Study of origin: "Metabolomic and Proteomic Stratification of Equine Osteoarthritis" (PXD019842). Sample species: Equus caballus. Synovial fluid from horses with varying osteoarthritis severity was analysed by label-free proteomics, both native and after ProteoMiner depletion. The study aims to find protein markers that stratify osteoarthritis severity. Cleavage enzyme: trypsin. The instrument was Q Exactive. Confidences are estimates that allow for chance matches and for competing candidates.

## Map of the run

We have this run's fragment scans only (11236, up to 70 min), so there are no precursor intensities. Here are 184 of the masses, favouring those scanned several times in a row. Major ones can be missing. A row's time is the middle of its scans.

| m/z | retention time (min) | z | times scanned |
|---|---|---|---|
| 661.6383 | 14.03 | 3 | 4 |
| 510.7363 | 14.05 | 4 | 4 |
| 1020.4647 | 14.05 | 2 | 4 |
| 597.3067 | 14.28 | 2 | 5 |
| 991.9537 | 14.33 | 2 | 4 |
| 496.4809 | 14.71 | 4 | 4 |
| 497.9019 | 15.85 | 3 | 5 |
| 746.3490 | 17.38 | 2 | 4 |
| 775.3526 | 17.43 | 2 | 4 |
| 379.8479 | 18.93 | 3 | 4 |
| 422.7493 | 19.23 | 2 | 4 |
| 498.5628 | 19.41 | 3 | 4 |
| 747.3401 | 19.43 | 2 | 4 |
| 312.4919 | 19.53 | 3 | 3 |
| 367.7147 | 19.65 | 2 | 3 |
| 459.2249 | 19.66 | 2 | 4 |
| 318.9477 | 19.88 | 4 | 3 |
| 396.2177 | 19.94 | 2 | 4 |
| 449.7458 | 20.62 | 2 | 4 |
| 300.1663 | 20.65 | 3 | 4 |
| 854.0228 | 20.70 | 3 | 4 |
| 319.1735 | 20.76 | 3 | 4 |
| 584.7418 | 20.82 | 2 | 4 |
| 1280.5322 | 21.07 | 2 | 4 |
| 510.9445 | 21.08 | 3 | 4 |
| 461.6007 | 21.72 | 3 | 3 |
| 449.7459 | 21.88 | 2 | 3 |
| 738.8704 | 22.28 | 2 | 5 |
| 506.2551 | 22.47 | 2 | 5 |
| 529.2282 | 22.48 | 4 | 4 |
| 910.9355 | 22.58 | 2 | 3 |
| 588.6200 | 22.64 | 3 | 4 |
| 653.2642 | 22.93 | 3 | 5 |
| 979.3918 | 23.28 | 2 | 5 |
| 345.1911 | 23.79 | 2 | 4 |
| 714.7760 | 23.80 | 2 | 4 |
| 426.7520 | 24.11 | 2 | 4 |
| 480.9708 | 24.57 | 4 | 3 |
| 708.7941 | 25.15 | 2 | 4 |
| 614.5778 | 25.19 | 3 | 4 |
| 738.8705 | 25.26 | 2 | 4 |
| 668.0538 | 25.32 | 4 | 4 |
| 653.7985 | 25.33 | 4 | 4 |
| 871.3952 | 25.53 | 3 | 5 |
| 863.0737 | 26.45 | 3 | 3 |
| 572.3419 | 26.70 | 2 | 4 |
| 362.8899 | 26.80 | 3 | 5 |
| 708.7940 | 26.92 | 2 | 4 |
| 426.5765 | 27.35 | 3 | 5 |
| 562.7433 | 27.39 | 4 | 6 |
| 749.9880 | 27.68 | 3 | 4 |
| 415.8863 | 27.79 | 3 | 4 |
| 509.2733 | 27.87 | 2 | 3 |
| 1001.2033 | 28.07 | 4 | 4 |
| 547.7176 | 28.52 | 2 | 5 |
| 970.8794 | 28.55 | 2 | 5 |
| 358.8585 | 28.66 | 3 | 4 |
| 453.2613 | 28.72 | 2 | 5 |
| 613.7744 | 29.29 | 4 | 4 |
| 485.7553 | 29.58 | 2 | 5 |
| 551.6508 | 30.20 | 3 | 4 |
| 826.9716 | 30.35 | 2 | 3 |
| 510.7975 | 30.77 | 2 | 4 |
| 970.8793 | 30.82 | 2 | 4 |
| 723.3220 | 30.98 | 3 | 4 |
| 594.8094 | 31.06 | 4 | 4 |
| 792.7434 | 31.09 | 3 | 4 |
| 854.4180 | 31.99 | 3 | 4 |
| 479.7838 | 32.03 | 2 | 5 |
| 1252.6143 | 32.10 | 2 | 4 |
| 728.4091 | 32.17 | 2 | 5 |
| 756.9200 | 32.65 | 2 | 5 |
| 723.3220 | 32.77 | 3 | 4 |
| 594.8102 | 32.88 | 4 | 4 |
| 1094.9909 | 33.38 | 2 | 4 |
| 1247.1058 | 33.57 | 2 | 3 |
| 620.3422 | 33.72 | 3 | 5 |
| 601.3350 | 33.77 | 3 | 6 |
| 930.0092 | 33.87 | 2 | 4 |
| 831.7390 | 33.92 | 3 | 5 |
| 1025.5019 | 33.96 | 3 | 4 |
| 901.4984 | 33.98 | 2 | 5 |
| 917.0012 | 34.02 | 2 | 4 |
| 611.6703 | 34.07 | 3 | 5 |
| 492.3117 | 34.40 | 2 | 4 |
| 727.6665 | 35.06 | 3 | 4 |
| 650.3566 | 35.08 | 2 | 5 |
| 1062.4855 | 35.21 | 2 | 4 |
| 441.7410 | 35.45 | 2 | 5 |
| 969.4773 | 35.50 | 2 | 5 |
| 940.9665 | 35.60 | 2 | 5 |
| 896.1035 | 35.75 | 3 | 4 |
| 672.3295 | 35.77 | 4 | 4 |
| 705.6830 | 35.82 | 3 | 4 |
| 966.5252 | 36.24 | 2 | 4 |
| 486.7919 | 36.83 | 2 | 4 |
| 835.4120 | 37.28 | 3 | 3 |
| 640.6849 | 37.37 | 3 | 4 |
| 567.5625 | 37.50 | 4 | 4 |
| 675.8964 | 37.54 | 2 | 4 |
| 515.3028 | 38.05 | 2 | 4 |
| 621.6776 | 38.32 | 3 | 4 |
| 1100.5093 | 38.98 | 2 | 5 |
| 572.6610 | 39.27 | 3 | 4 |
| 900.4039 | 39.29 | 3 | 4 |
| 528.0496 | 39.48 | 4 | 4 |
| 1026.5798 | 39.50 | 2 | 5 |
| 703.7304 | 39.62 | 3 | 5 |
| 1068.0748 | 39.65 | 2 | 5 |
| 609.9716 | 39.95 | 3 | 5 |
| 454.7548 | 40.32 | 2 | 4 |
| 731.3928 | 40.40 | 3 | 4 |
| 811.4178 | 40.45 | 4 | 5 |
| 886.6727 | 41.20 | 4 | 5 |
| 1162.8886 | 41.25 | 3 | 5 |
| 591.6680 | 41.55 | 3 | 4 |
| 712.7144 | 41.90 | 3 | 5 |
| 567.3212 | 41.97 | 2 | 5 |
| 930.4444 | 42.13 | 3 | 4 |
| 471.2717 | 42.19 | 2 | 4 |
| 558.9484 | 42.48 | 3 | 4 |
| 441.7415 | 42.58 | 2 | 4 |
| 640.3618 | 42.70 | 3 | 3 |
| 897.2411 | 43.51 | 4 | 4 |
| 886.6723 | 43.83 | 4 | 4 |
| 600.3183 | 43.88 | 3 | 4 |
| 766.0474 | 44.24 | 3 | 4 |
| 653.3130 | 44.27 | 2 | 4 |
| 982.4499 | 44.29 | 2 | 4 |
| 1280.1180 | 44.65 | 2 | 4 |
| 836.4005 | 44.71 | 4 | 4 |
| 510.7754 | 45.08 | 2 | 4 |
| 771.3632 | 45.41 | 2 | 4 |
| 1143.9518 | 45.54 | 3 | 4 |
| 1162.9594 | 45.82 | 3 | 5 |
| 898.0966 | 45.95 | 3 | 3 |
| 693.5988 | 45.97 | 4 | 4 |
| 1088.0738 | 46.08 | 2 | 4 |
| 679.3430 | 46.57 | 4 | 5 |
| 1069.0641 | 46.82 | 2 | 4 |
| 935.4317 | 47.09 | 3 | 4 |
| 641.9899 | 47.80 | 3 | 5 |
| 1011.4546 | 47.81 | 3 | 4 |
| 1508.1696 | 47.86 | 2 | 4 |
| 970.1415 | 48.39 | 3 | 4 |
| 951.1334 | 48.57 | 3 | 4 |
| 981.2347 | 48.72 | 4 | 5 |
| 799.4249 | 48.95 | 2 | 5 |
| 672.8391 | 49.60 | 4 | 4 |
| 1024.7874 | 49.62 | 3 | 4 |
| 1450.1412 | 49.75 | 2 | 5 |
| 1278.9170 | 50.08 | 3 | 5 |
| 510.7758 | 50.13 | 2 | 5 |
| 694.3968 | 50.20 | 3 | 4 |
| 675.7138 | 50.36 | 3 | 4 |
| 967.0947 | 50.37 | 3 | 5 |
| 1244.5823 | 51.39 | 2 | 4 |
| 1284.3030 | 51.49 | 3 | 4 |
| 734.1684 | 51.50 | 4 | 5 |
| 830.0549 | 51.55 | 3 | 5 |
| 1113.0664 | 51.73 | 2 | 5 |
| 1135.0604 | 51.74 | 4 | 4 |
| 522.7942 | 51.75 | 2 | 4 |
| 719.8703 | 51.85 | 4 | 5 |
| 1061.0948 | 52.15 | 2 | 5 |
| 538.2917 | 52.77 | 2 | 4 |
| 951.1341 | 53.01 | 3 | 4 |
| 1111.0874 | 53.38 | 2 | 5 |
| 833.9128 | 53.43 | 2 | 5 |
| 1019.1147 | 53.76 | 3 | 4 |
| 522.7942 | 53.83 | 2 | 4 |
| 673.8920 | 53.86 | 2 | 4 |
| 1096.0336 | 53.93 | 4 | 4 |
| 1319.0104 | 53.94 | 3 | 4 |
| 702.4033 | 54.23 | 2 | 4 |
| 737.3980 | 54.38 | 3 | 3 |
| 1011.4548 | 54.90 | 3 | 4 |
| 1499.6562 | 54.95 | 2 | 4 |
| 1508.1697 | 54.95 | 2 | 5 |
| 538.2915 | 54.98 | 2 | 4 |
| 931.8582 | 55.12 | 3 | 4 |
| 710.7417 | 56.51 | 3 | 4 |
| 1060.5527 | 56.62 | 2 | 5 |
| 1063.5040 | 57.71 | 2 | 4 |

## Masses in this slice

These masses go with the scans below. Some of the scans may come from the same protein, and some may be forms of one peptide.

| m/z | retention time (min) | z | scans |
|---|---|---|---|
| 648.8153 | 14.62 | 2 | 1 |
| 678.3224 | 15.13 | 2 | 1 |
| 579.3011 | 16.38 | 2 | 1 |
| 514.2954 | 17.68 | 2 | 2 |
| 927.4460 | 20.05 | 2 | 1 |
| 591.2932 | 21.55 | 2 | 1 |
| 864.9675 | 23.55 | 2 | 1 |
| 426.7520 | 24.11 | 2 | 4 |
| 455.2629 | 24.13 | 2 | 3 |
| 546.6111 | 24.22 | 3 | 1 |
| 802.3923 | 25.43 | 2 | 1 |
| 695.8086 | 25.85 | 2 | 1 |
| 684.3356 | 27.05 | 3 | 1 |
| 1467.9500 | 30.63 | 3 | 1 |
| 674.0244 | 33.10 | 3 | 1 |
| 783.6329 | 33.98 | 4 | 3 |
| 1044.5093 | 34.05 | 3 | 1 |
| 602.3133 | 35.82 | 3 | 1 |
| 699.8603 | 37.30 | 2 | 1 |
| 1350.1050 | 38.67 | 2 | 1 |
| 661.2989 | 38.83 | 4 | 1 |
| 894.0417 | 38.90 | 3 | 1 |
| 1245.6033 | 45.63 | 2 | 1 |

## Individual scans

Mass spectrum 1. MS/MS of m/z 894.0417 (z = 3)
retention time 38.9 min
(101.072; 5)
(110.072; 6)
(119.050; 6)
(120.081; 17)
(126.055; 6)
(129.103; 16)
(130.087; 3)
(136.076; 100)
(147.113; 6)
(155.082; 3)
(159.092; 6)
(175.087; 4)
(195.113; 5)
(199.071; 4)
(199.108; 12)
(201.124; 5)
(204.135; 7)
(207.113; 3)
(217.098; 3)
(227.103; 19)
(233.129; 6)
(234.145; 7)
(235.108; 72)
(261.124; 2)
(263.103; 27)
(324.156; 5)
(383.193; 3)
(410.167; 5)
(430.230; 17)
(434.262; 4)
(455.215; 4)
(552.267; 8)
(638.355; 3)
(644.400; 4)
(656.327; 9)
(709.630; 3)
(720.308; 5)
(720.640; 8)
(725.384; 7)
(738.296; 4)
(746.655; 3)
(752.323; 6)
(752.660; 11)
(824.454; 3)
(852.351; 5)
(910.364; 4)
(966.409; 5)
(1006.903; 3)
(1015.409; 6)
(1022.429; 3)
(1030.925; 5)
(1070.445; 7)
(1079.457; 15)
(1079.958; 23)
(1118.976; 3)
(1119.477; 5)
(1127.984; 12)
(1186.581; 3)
Explained peaks:
y1 147.113
y2 204.135
y4 430.230
y6 656.327
y12++ 738.296
y14++ 852.351
y16++ 966.409
y17++ 1030.925
y18++ 1079.457
y19++ 1127.984
y19+++ 752.323
b2 263.103
y1-H2O 129.103
y1-NH3 130.087
y18-H2O++ 1070.445
y19-H2O++ 1118.976
y19-NH3++ 1119.477
a2 235.108
int. PP 195.113
int. PE-CO 199.108
int. PE 227.103
int. YP-CO 233.129
int. YP 261.124
int. PPE 324.156
int. PEID 455.215
int. PPEID 552.267
Q immonium 101.072
H immonium 110.072
F immonium 120.081
Y immonium 136.076
W immonium 159.092
y19+++ isotope 752.660
y18++ isotope 1079.958
Top candidate: DFYPPEIDVEWQSNEHPEPEGK with a calcium ion in place of two protons (+37.947 Da); the site is not settled
ID confidence: 0.90
Protein: Immunoglobulin heavy constant mu (IGHM, H9GZQ9)

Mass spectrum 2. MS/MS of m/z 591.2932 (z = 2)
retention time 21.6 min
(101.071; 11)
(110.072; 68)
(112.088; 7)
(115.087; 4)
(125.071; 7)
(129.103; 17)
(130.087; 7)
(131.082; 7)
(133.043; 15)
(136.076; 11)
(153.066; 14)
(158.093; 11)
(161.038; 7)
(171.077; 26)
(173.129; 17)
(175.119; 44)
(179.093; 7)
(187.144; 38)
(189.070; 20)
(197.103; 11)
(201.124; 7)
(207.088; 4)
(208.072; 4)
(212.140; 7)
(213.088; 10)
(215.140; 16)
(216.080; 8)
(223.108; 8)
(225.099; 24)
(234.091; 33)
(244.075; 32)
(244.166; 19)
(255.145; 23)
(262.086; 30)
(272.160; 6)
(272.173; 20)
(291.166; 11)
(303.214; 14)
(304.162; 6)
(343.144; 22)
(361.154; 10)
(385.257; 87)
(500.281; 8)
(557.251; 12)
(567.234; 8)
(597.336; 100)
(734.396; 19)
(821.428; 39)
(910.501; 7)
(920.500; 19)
Explained peaks:
y1 175.119
y2 272.173
y3 385.257
y4 500.281
y5 597.336
y6 734.396
y7 821.428
y8 920.500
b2 262.086
b3 361.154
y1-NH3 158.093
y2-NH3 255.145
b2-H2O 244.075
b3-H2O 343.144
b5-H2O 567.234
a1 133.043
a2 234.091
int. TV-CO 173.129
int. SH-CO 197.103
int. TV 201.124
int. SH-H2O 207.088
int. PD 213.088
int. SH 225.099
H immonium 110.072
R-NH3 immonium 112.088
Top candidate: C[Carbamidomethyl]TVSHPDLPR
ID confidence: 0.99
Protein: Immunoglobulin heavy constant epsilon (IGHE, A0A9L0S2W4)

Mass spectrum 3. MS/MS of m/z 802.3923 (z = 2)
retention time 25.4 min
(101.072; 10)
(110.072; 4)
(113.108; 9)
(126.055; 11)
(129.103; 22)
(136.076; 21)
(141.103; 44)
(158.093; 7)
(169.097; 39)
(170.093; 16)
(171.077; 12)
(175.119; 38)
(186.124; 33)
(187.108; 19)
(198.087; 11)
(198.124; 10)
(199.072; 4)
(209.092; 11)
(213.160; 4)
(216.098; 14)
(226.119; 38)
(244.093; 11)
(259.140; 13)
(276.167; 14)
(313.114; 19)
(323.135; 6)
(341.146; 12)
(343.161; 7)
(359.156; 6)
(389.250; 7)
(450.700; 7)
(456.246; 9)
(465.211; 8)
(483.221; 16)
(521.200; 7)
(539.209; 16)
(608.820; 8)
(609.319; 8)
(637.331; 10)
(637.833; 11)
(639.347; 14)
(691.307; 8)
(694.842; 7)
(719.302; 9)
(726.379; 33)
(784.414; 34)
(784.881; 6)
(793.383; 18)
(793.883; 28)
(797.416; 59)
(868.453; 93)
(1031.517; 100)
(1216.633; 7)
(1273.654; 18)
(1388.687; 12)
Explained peaks: no ion series assigned
Top candidate: unassigned

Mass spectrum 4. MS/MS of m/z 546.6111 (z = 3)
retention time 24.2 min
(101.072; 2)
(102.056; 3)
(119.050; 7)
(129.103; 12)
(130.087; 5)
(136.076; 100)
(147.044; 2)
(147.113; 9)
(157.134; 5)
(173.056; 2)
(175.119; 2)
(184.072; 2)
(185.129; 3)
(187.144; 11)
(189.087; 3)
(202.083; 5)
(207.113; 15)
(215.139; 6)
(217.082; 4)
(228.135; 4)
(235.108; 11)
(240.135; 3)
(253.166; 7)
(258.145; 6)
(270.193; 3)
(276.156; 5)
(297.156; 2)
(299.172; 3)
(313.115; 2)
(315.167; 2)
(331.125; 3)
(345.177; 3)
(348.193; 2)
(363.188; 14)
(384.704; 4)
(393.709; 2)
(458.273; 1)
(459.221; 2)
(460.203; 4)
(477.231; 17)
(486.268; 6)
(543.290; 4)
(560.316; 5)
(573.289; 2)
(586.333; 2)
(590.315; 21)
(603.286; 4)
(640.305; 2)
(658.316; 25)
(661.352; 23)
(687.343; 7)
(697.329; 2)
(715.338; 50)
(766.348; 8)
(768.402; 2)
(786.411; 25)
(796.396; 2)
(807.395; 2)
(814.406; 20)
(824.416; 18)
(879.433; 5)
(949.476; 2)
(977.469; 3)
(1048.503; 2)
Explained peaks:
y1 147.113
y2 276.156
y3 363.188
y4 477.231
y5 590.315
y6 661.352
y7 824.416
b2 270.193
b4 486.268
b5 543.290
b6 658.316
b7 715.338
b8 814.406
b9 977.469
b10 1048.503
y1-H2O 129.103
y1-NH3 130.087
y2-H2O 258.145
y3-H2O 345.177
y4-H2O 459.221
y4-NH3 460.203
y5-NH3 573.289
y7-NH3 807.395
b2-NH3 253.166
b6-H2O 640.305
b7-H2O 697.329
b8-H2O 796.396
a4 458.273
a7 687.343
a8 786.411
a9 949.476
int. AL-CO 157.134
int. GD 173.056
int. NS-H2O 184.072
int. AL 185.129
int. SE-CO 189.087
int. NS 202.083
int. YA-CO 207.113
int. SE 217.082
int. LN 228.135
int. YA 235.108
int. LNS-H2O 297.156
int. ALN 299.172
int. NSE-H2O 313.115
int. LNS 315.167
int. NSE 331.125
int. YAL 348.193
E immonium 102.056
Y immonium 136.076
Top candidate: LRSEGDGVYALNSEK
ID confidence: 0.99
Protein: Haptoglobin (LOC100067869, F6XWM5)

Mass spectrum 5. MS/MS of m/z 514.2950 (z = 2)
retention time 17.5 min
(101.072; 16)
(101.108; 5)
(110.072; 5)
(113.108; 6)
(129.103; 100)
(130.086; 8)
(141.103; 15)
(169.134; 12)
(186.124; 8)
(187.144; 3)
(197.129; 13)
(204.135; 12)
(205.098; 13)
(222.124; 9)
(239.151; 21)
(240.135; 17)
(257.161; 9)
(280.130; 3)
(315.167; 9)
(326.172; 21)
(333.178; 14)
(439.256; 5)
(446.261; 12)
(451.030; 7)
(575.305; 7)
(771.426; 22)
Explained peaks:
y2 333.178
y3 446.261
y4 575.305
y6 771.426
b2 257.161
y1-H2O 129.103
y1-NH3 130.086
y2-H2O 315.167
b2-H2O 239.151
b2-NH3 240.135
a1 101.108
int. PVE 326.172
int. PVEI 439.256
Q immonium 101.072
Top candidate: KQPVEIE[Carbamidomethyl]K
ID confidence: 0.40
Could also be: KQPVEIEK[Carbamidomethyl] (0.35)
Too few site-determining ions to place the modification firmly.
Protein: Haptoglobin (LOC100067869, F6XWM5), if the peptide is right

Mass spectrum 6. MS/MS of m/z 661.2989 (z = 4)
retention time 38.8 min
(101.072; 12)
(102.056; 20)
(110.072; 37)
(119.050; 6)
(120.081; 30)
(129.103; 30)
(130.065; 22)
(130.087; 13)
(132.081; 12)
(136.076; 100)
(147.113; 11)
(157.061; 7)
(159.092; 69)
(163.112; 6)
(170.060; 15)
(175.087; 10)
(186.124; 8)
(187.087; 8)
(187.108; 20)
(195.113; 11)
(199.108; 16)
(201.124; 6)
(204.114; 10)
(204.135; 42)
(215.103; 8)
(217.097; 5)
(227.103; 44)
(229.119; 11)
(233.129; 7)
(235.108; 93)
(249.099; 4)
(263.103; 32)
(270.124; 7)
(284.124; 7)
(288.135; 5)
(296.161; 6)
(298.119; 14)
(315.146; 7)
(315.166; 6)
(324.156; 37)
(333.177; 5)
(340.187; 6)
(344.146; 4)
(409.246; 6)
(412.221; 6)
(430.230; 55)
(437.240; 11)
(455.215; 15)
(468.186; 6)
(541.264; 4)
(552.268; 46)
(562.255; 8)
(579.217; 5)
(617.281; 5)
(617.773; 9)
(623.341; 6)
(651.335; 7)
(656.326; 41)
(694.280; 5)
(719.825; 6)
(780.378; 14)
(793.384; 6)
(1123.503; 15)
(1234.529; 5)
Compared with scan 1, the neutral mass is about 37.94 Da lighter. The peaks in common include that scan's b2, y1, y2, y4 and y6.
Explained peaks:
y1 147.113
y2 204.135
y3 333.177
y4 430.230
y6 656.326
y7 793.384
y10 1123.503
y10++ 562.255
b2 263.103
y1-H2O 129.103
y1-NH3 130.087
y2-H2O 186.124
y2-NH3 187.108
y3-H2O 315.166
y4-H2O 412.221
y5-H2O 541.264
y11-NH3 1234.529
y11-H2O++ 617.281
y11-NH3++ 617.773
a2 235.108
int. PP 195.113
int. PE-CO 199.108
int. ID-CO 201.124
int. DV 215.103
int. PE 227.103
int. ID 229.119
int. PEG 284.124
int. WQ 315.146
int. PPE 324.156
int. PEI 340.187
int. DVE 344.146
int. PPEI 437.240
int. PEID 455.215
int. SNEH 468.186
int. PPEID 552.268
int. PPEIDV 651.335
Q immonium 101.072
E immonium 102.056
H immonium 110.072
F immonium 120.081
Y immonium 136.076
W immonium 159.092
Top candidate: DFYPPEIDVEWQSNEHPEPEGK
ID confidence: 0.90
Protein: Immunoglobulin heavy constant mu (IGHM, H9GZQ9)

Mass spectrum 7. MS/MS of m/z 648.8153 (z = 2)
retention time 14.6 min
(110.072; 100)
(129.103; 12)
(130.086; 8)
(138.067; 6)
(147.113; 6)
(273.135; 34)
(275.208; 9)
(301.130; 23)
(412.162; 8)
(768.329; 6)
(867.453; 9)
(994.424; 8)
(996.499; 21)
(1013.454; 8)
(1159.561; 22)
Explained peaks:
y1 147.113
y2 275.208
y8 867.453
y9 996.499
y10 1159.561
b2 301.130
y1-H2O 129.103
y1-NH3 130.086
b3-H2O 412.162
a2 273.135
H immonium 110.072
Top candidate: HYEGSTVPEKK and a sodium ion in place of a proton (+21.982 Da), position not fixed by the fragments
ID confidence: 0.90
Protein: Haptoglobin (LOC100067869, F6XWM5)

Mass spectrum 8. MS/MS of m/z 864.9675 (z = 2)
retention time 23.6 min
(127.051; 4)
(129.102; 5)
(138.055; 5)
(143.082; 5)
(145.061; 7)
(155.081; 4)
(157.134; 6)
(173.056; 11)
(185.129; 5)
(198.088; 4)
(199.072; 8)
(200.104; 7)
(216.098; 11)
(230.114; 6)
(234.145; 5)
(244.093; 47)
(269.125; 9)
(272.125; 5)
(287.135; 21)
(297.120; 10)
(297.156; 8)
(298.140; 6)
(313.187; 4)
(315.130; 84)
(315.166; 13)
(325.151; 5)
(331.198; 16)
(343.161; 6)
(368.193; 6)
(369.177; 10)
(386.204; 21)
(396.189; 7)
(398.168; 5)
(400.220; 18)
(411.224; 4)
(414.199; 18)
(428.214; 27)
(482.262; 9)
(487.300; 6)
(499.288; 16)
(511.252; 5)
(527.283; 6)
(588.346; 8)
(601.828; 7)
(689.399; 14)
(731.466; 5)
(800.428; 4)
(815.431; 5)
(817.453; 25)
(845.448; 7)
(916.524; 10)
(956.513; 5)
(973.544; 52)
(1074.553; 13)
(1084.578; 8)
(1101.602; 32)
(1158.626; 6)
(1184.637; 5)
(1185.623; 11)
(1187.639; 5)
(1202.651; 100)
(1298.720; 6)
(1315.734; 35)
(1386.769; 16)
Explained peaks:
y2 234.145
y3 331.198
y4 487.300
y5 588.346
y6 689.399
y7 817.453
y8 916.524
y9 973.544
y10 1101.602
y11 1202.651
y11++ 601.828
y12 1315.734
y13 1386.769
y16++ 815.431
b3 272.125
b4 343.161
b5 414.199
b6 527.283
y1-H2O 129.102
y3-H2O 313.187
y7-NH3 800.428
y9-NH3 956.513
y10-NH3 1084.578
y11-H2O 1184.637
y11-NH3 1185.623
b4-H2O 325.151
b5-H2O 396.189
a4 315.166
a5 386.204
a6 499.288
int. AA 143.082
int. N[Deamidated]G-CO 145.061
int. AI-CO 157.134
int. N[Deamidated]G 173.056
int. AI 185.129
int. GAA 200.104
int. TQ 230.114
int. N[Deamidated]GA 244.093
int. TQG-H2O 269.125
int. TQG 287.135
int. N[Deamidated]GAA 315.130
int. ITQG 400.220
Top candidate: VN[Deamidated]GAAITQGVQTTRPSK
ID confidence: 0.98
Protein: Immmunoglobulin lambda light chain variable region (IGL, A0A0A1E487)

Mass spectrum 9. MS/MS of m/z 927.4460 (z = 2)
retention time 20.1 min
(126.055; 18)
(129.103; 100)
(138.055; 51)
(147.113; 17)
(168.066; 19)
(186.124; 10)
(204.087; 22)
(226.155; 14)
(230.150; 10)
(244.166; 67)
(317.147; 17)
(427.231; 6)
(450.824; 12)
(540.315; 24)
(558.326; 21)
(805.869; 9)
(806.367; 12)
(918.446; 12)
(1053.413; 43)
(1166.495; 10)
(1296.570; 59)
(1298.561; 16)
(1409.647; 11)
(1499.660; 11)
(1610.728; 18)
Explained peaks:
y1 147.113
y2 244.166
y11 1296.570
y12 1409.647
b4 317.147
b6 558.326
b15 1610.728
b15++ 805.869
y1-H2O 129.103
y2-H2O 226.155
b5-H2O 427.231
b6-H2O 540.315
parent-H2O++ 918.446
int. GK 186.124
int. TK 230.150
b15++ isotope 806.367
Top candidate: ASGTKLPEC[Carbamidomethyl]EAVC[Carbamidomethyl]GKPK + a sodium ion in place of a proton (+21.982 Da) (site open)
ID confidence: 0.40
Protein: Haptoglobin (LOC100067869, F6XWM5), if the peptide is right

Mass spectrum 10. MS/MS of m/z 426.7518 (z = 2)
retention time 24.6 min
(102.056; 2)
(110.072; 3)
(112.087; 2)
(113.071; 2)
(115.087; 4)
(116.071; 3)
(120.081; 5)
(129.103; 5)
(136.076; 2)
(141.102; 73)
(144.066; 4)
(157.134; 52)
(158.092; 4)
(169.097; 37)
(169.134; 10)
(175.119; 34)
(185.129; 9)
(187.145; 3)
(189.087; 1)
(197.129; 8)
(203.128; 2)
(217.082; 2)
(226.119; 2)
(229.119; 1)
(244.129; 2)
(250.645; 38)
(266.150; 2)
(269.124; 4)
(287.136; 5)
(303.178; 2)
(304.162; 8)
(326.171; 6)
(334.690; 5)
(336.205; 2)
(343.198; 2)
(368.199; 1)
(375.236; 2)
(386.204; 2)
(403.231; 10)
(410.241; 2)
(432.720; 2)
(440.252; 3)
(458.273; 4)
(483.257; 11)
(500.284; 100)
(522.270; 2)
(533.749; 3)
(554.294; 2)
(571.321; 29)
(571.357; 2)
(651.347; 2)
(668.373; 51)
Explained peaks:
y1 175.119
y2 304.162
y3 403.231
y4 500.284
y4++ 250.645
y5 571.321
y6 668.373
y6++ 334.690
b2 185.129
y1-NH3 158.092
y2-NH3 287.136
y3-NH3 386.204
y4-NH3 483.257
y5-NH3 554.294
y6-NH3 651.347
a2 157.134
int. PA-CO 141.102
int. PA 169.097
int. PV-CO 169.134
int. PV 197.129
int. VE 229.119
int. PAP 266.150
int. PVE 326.171
E immonium 102.056
R-NH3 immonium 112.087
Top candidate: ALPAPVER
ID confidence: 0.99
Protein: Immunoglobulin heavy constant mu (IGHM, H9GZQ9)

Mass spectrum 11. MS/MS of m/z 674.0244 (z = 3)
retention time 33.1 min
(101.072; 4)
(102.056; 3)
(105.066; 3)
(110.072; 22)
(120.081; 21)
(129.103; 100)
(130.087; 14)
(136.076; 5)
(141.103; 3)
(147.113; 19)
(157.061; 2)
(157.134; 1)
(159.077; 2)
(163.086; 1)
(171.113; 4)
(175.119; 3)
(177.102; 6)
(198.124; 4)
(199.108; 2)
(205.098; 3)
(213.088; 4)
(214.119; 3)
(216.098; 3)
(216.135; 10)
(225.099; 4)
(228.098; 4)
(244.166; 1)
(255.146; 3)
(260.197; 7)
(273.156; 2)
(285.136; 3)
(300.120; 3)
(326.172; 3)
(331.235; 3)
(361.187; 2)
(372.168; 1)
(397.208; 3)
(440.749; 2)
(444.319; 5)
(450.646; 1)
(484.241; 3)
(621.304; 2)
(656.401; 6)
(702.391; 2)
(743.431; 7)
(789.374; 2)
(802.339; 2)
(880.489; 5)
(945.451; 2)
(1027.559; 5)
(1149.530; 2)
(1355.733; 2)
Explained peaks:
y1 147.113
y2 260.197
y3 331.235
y4 444.319
y6 656.401
y7 743.431
y8 880.489
y8++ 440.749
y9 1027.559
y12 1355.733
b2 216.135
b3 273.156
y1-H2O 129.103
y1-NH3 130.087
b2-H2O 198.124
b2-NH3 199.108
b3-H2O 255.146
int. SA 159.077
int. GF-CO 177.102
int. GF 205.098
int. PD 213.088
int. SQ 216.098
int. HS 225.099
int. FH 285.136
int. SPD 300.120
int. PDL 326.172
int. FHS 372.168
int. PDLA 397.208
Q immonium 101.072
H immonium 110.072
F immonium 120.081
Top candidate: SKGFSSASQIFHSPDLAIK
ID confidence: 0.99
Protein: Serpin family G member 1 (SERPING1, F7CZW9)

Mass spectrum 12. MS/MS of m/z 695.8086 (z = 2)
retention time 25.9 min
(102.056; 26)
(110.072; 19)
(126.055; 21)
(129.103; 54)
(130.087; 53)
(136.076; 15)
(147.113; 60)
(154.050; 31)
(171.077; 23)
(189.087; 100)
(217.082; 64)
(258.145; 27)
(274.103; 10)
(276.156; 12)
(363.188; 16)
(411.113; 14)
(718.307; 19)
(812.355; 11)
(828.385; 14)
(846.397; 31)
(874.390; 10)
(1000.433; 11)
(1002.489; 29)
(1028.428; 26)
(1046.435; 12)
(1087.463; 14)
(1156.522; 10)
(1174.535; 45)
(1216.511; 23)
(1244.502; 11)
Compared with scan 4, the neutral mass is about 247.21 Da lighter. The peaks in common include that scan's y1, y2 and y3. Moved by the same mass: that scan's b6 to 411.113 (b4 here).
Explained peaks:
y1 147.113
y2 276.156
y3 363.188
y11 1174.535
b2 217.082
b3 274.103
b4 411.113
b10 1028.428
b12 1244.502
y1-H2O 129.103
y1-NH3 130.087
y2-H2O 258.145
y11-H2O 1156.522
a2 189.087
a10 1000.433
a12 1216.511
E immonium 102.056
Y immonium 136.076
Top candidate: SEGDGVYALNSEK + a sodium ion in place of a proton (+21.982 Da) (site open)
ID confidence: 0.90
Protein: Haptoglobin (LOC100067869, F6XWM5)

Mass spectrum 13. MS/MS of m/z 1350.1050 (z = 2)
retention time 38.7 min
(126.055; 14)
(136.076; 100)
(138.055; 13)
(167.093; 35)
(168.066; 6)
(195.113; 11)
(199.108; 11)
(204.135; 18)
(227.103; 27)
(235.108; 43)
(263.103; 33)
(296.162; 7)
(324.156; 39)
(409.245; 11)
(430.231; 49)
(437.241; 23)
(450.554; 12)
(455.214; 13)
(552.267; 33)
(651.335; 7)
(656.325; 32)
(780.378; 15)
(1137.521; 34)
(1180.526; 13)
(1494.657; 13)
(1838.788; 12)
Explained peaks:
y2 204.135
y4 430.231
y6 656.325
y10 1180.526
y12 1494.657
y19++ 1137.521
b2 263.103
a2 235.108
int. PP 195.113
int. PE-CO 199.108
int. PE 227.103
int. PPE 324.156
int. PPEI 437.241
int. PEID 455.214
int. PPEID 552.267
int. PPEIDV 651.335
Y immonium 136.076
Top candidate: DFYPPEIDVEWQSNEH[Carbamidomethyl]PEPEGK
ID confidence: 0.30
Could also be: DFYPPEIDVEWQSNE[Carbamidomethyl]HPEPEGK (0.10)
Too few site-determining ions to place the modification firmly.
Protein: Immunoglobulin heavy constant mu (IGHM, H9GZQ9), if the peptide is right

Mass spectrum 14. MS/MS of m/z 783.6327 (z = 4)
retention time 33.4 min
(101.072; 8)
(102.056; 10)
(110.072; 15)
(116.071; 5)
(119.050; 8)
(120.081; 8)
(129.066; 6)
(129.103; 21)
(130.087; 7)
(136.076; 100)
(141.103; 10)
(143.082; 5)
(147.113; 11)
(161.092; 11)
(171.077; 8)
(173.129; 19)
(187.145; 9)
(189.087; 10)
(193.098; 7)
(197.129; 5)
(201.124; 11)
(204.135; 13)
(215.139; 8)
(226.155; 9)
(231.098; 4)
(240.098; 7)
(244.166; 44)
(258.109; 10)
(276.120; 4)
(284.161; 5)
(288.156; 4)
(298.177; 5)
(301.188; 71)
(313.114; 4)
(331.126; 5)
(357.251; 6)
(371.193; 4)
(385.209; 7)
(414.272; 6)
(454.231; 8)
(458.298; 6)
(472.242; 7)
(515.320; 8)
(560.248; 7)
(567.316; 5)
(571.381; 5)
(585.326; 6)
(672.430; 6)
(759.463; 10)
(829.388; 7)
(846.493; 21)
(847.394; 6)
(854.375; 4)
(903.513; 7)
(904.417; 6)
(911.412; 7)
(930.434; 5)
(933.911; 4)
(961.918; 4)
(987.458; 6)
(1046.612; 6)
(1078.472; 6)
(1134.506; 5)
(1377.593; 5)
Explained peaks:
y1 147.113
y2 244.166
y3 357.251
y4 458.298
y5 571.381
y6 672.430
y7 759.463
y8 846.493
y10 1046.612
b2 189.087
b3 276.120
b5 560.248
b8 847.394
b10 1134.506
b12 1377.593
b15++ 854.375
b17++ 961.918
y1-H2O 129.103
y1-NH3 130.087
y2-H2O 226.155
b2-H2O 171.077
b3-H2O 258.109
b8-H2O 829.388
b9-H2O 930.434
a2 161.092
int. SL-CO 173.129
int. LT-CO 187.145
int. LT-H2O 197.129
int. SL 201.124
int. LT 215.139
int. SSL 288.156
int. QDS-H2O 313.114
int. QDS 331.126
Q immonium 101.072
H immonium 110.072
F immonium 120.081
Y immonium 136.076
Top candidate: TSSFHSSLTE[Carbamidomethyl]QDSKDNTYSLSSTLTLPK
ID confidence: 0.60
Could also be: TSSFHSSLTEQD[Carbamidomethyl]SKDNTYSLSSTLTLPK (0.05)
Too few site-determining ions to place the modification firmly.
Protein: Ig-like domain-containing protein (A0A3Q2LJM7), if the peptide is right

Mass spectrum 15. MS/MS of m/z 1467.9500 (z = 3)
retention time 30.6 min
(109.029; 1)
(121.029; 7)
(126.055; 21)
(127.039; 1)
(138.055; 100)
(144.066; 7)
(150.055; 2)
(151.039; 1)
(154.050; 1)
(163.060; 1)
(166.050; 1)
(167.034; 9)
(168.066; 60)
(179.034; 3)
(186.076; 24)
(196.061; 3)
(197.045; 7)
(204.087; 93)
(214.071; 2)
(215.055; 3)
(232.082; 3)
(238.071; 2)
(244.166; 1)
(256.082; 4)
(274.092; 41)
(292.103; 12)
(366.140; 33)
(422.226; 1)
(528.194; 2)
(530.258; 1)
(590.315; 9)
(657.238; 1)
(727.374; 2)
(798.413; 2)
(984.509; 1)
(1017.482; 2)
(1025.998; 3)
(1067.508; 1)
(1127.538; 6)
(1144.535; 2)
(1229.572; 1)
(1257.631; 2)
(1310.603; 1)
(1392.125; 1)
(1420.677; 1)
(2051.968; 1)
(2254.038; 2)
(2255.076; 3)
Explained peaks:
y4 422.226
y6 590.315
y7 727.374
y8 798.413
y10 984.509
y11 1144.535
y12 1257.631
y13 1420.677
b5 530.258
oxonium HexNAc fragment 138.055
oxonium HexNAc fragment 144.066
oxonium HexNAc-2H2O 168.066
oxonium HexNAc-H2O 186.076
oxonium HexNAc 204.087
oxonium HexHexNAc 366.140
oxonium Hex2HexNAc 528.194
Y0++ 1025.998
Y1++ 1127.538
Top candidate: SSLNQTYIC[Carbamidomethyl]SVAHPASSTK with an N-glycan of about 2351 Da, composition not settled
ID confidence: 0.90
Protein: Immunoglobulin heavy constant mu (IGHM, H9GZQ9)

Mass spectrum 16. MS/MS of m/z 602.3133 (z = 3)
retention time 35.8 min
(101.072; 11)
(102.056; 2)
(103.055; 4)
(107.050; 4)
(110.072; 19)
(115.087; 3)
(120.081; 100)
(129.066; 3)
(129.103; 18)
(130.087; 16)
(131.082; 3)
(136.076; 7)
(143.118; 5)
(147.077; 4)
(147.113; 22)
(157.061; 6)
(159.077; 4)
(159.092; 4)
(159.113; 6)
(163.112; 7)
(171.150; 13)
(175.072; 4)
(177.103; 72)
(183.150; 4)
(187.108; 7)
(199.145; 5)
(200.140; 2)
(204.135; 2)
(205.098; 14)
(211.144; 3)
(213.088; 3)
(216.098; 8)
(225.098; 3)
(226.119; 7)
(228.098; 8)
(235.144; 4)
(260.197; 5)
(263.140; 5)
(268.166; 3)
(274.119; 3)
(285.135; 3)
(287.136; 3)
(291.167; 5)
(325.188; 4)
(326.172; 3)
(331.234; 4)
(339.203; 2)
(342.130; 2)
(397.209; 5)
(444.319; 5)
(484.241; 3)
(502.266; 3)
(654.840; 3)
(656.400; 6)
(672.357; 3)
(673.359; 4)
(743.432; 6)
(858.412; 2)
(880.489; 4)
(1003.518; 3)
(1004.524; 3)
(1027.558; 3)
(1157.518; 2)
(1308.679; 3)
Relative to scan 11, the neutral mass is about 215.13 Da lighter. Shared peaks include scan 11's y1, y2, y3, y4, y6, y7, y8 and y9.
Explained peaks:
y1 147.113
y2 260.197
y3 331.234
y4 444.319
y6 656.400
y7 743.432
y8 880.489
y9 1027.558
b2 205.098
y1-H2O 129.103
y1-NH3 130.087
b3-H2O 274.119
a2 177.103
int. SA-CO 131.082
int. SS-CO 147.077
int. SS-H2O 157.061
int. SA 159.077
int. SS 175.072
int. PD 213.088
int. SQ 216.098
int. HS 225.098
int. FH 285.135
int. ASQ 287.136
int. PDL 326.172
int. PDLA 397.209
Q immonium 101.072
H immonium 110.072
F immonium 120.081
Top candidate: GFSSASQIFHSPDLAIK
ID confidence: 0.99
Protein: Serpin family G member 1 (SERPING1, F7CZW9)

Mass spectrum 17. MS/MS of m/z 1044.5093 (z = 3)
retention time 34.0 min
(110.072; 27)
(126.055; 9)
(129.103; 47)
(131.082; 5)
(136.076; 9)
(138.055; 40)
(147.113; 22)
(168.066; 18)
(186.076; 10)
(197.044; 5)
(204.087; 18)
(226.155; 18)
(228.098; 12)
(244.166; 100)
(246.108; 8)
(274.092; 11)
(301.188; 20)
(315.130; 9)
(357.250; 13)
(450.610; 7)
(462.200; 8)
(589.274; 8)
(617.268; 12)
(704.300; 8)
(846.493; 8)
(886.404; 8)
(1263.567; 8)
Explained peaks:
y1 147.113
y2 244.166
y3 357.250
y8 846.493
b2 246.108
b5 617.268
b6 704.300
y1-H2O 129.103
y2-H2O 226.155
b2-H2O 228.098
b3-H2O 315.130
b4-H2O 462.200
b8-H2O 886.404
a1 131.082
a5 589.274
H immonium 110.072
Y immonium 136.076
Top candidate: [Carbamidomethyl]-TSSFHSSLTEQDSKDNTYSLSSTLTLPK
ID confidence: 0.40
Protein: Ig-like domain-containing protein (A0A3Q2LJM7), if the peptide is right

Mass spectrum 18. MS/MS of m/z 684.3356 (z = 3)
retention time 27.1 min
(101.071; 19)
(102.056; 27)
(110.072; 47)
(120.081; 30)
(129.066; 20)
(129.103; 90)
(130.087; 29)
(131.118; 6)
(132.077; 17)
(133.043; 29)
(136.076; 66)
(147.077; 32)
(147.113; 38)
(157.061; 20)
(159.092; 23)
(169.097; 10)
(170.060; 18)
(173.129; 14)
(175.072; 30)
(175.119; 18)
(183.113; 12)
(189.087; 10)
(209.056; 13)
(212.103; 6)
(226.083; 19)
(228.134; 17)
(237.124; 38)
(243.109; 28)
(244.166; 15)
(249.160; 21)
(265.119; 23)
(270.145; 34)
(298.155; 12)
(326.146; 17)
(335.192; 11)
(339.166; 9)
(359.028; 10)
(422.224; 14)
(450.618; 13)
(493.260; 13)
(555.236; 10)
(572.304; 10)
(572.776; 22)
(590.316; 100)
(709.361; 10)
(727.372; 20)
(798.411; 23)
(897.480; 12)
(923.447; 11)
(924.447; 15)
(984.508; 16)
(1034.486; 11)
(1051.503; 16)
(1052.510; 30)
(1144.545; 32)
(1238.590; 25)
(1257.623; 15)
Explained peaks:
y1 147.113
y3 335.192
y4 422.224
y5 493.260
y6 590.316
y7 727.372
y8 798.411
y9 897.480
y10 984.508
y11 1144.545
y11++ 572.776
y12 1257.623
b2 175.072
y1-H2O 129.103
y1-NH3 130.087
y3-H2O++ 159.092
y6-H2O 572.304
y7-H2O 709.361
b2-H2O 157.061
b3-H2O 270.145
a2 147.077
int. PA 169.097
int. ST 189.087
int. LN 228.134
int. TY-CO 237.124
int. NQ 243.109
int. TY 265.119
Q immonium 101.071
H immonium 110.072
C(cam) immonium 133.043
Y immonium 136.076
Top candidate: SSLNQTYIC[Carbamidomethyl]SVAHPASSTK
ID confidence: 0.99
Protein: Immunoglobulin heavy constant mu (IGHM, H9GZQ9)

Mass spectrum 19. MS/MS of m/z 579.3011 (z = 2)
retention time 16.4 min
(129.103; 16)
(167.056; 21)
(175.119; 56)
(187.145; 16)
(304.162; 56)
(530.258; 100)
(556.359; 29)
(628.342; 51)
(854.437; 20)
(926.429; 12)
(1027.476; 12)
Explained peaks:
y1 175.119
y2 304.162
y6 628.342
b6 530.258
b10 854.437
Top candidate: GKTGDAGPLGER
ID confidence: 0.35
Protein: Collagen type V alpha 3 chain (COL5A3, A0A9L0S3F4), if the peptide is right

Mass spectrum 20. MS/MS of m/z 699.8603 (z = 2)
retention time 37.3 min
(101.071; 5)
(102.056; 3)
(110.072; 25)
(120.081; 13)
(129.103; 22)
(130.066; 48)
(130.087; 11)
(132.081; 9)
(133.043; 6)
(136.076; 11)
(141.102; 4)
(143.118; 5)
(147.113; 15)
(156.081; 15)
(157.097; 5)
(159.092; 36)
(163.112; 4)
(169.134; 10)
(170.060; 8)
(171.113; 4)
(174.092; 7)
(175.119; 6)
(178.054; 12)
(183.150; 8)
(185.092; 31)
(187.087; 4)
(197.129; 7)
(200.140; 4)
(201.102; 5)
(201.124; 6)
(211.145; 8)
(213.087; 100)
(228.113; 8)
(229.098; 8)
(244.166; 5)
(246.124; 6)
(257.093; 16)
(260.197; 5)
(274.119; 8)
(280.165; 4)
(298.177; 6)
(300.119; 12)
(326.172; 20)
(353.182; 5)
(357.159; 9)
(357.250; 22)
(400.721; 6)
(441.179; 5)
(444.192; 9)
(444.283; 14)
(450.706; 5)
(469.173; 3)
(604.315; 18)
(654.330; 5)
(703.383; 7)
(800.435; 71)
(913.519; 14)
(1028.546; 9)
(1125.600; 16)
Explained peaks:
y1 147.113
y2 260.197
y3 357.250
y4 444.283
y5 604.315
y6 703.383
y7 800.435
y7++ 400.721
y8 913.519
y9 1028.546
y10 1125.600
b2 274.119
y1-H2O 129.103
y1-NH3 130.087
a2 246.124
int. SPI-H2O 280.165
int. SPI 298.177
int. SPD 300.119
int. PDL 326.172
int. PVC[Carbamidomethyl] 357.159
int. PVC[Carbamidomethyl]S 444.192
int. PVC[Carbamidomethyl]SPI 654.330
C(cam) immonium 133.043
W immonium 159.092
Top candidate: WSPDLPVC[Carbamidomethyl]SPIK
ID confidence: 0.99
Protein: Beta-2-glycoprotein 1 (APOH, F6Z041)

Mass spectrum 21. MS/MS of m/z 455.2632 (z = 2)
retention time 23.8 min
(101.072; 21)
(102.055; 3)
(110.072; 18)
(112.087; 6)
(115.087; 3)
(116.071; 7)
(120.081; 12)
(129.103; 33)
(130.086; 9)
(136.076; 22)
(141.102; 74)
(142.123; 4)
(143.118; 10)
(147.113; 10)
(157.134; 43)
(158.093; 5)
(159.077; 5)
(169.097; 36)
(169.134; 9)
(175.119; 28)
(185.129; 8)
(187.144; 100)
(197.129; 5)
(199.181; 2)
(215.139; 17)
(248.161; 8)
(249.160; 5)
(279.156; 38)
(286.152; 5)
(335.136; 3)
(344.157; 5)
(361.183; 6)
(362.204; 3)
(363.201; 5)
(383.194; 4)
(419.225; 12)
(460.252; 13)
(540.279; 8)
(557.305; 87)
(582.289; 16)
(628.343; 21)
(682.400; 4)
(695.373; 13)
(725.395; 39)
Against scan 10, the neutral mass is about 57.02 Da heavier. Shared peaks include that scan's b2 and y1. Shifted by that mass, divided by the ion's charge: scan 10's y2 to 361.183, y3 to 460.252, y4 to 557.305, y4++ to 279.156, y5 to 628.343.
Explained peaks:
y1 175.119
y2 361.183
y3 460.252
y4 557.305
y4++ 279.156
y5 628.343
y6 725.395
y6++ 363.201
b2 185.129
y1-NH3 158.093
y2-NH3 344.157
y4-NH3 540.279
a2 157.134
int. PVE[Carbamidomethyl] 383.194
R-NH3 immonium 112.087
Top candidate: ALPAPVE[Carbamidomethyl]R
ID confidence: 0.90
Protein: Immunoglobulin heavy constant mu (IGHM, H9GZQ9)

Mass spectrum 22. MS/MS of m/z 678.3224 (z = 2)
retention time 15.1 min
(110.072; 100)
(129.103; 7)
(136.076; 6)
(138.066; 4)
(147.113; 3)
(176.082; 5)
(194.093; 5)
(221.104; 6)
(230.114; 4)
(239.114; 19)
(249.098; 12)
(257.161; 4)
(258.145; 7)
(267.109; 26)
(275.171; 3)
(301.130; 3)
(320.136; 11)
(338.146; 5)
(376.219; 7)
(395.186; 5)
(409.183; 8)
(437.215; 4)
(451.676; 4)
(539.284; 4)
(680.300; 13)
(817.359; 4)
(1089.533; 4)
Explained peaks:
y1 147.113
y2 275.171
y3 376.219
y4 539.284
y9 1089.533
b2 267.109
b3 338.146
b4 437.215
b6 680.300
b7 817.359
b7++ 409.183
y1-H2O 129.103
y2-H2O 257.161
y2-NH3 258.145
b2-H2O 249.098
b3-H2O 320.136
a2 239.114
int. TQ 230.114
int. HY 301.130
H immonium 110.072
Y immonium 136.076
Top candidate: HEAVENHYTQK
ID confidence: 0.99
Protein: Immunoglobulin heavy constant mu (IGHM, H9GZQ9)

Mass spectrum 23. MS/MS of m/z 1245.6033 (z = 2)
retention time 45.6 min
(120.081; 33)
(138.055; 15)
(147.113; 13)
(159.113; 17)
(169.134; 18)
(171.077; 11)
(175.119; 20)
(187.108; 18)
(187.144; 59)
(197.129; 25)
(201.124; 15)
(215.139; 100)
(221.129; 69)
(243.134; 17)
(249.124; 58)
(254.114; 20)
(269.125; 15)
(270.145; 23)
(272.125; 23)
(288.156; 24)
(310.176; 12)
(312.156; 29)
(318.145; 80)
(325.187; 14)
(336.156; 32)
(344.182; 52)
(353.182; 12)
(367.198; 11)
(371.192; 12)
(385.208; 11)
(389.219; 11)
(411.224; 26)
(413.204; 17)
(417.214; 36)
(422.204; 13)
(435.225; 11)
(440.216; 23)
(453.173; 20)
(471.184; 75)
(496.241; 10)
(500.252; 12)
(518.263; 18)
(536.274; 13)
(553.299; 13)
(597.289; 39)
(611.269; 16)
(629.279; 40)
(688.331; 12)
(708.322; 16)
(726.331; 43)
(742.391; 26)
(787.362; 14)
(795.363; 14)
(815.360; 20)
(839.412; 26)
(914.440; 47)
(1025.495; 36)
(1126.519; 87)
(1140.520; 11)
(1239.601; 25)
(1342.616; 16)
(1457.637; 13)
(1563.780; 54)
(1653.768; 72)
Explained peaks:
y1 147.113
y2 310.176
y3 411.224
y5 597.289
y6 726.331
y7 839.412
y8 1025.495
y9 1140.520
y11 1342.616
y12 1457.637
y14 1653.768
b2 249.124
b3 336.156
b4 435.225
b5 536.274
y6-H2O 708.322
b3-H2O 318.145
b4-H2O 417.214
b5-H2O 518.263
a2 221.129
int. SVT-H2O 270.145
int. SVT 288.156
int. PVD 312.156
int. PVDT 413.204
int. PVDTTD 629.279
F immonium 120.081
Top candidate: TFSVTSTLPVDTTDWIEGETYK
ID confidence: 0.99
Protein: Immunoglobulin heavy constant epsilon (IGHE, A0A9L0S2W4)

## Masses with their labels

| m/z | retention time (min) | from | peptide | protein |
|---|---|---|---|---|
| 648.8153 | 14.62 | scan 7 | HYEGSTVPEKK, carrying a sodium ion in place of a proton (+21.982 Da) at an undetermined site | Haptoglobin (F6XWM5) |
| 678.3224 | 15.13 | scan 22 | HEAVENHYTQK | IGHM |
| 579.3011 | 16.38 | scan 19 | GKTGDAGPLGER (only a guess) | COL5A3, if the peptide is right |
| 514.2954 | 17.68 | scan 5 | KQPVEIE[Carbamidomethyl]K (only a guess) | Haptoglobin (F6XWM5), if the peptide is right |
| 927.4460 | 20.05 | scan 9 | ASGTKLPEC[Carbamidomethyl]EAVC[Carbamidomethyl]GKPK and a sodium ion in place of a proton (+21.982 Da), position not fixed by the fragments (only a guess) | Haptoglobin (F6XWM5), if the peptide is right |
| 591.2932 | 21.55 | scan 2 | C[Carbamidomethyl]TVSHPDLPR | IGHE |
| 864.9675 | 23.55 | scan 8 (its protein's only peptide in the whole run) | VN[Deamidated]GAAITQGVQTTRPSK | IGL (rests on one peptide) |
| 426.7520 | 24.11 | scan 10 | ALPAPVER | IGHM |
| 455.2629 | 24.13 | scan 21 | ALPAPVE[Carbamidomethyl]R | IGHM |
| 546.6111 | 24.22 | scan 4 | LRSEGDGVYALNSEK | Haptoglobin (F6XWM5) |
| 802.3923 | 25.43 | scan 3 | unassigned | - |
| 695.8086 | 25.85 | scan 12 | SEGDGVYALNSEK and a sodium ion in place of a proton (+21.982 Da), position not fixed by the fragments | Haptoglobin (F6XWM5) |
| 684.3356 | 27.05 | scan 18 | SSLNQTYIC[Carbamidomethyl]SVAHPASSTK | IGHM |
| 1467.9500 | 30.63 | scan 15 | SSLNQTYIC[Carbamidomethyl]SVAHPASSTK plus an N-glycan near 2351 Da; its composition is open | IGHM |
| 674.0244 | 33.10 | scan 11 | SKGFSSASQIFHSPDLAIK | SERPING1 |
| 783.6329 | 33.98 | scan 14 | TSSFHSSLTE[Carbamidomethyl]QDSKDNTYSLSSTLTLPK (uncertain) | Ig-like domain-containing protein (A0A3Q2LJM7), if the peptide is right |
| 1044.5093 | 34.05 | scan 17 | [Carbamidomethyl]-TSSFHSSLTEQDSKDNTYSLSSTLTLPK (only a guess) | Ig-like domain-containing protein (A0A3Q2LJM7), if the peptide is right |
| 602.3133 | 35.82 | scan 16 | GFSSASQIFHSPDLAIK | SERPING1 |
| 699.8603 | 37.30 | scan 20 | WSPDLPVC[Carbamidomethyl]SPIK | APOH |
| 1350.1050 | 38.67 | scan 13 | DFYPPEIDVEWQSNEH[Carbamidomethyl]PEPEGK (only a guess) | IGHM, if the peptide is right |
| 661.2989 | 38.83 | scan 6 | DFYPPEIDVEWQSNEHPEPEGK | IGHM |
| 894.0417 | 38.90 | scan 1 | DFYPPEIDVEWQSNEHPEPEGK with a calcium ion in place of two protons (+37.947 Da) (unlocalised) | IGHM |
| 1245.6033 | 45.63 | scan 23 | TFSVTSTLPVDTTDWIEGETYK | IGHE |

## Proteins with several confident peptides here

- Scans 1, 6, 10, 15, 18, 21 and 22: 4 peptides of Immunoglobulin heavy constant mu (IGHM, H9GZQ9). These scans cover residues 203-221, 334-341, 378-399 and 438-448 of its 525 residues. Scan 13 may belong here too.
- Scans 2 and 23: 2 peptides of Immunoglobulin heavy constant epsilon (IGHE, A0A9L0S2W4). These scans cover residues 281-312 of its 504 residues.
- Scans 4, 7 and 12: 3 peptides of Haptoglobin (LOC100067869, F6XWM5). These scans cover residues 77-91 and 272-282 of its 366 residues. Scans 5 and 9 may belong here too.
- Scans 11 and 16: 2 peptides of Serpin family G member 1 (SERPING1, F7CZW9). These scans cover residues 283-301 of its 568 residues.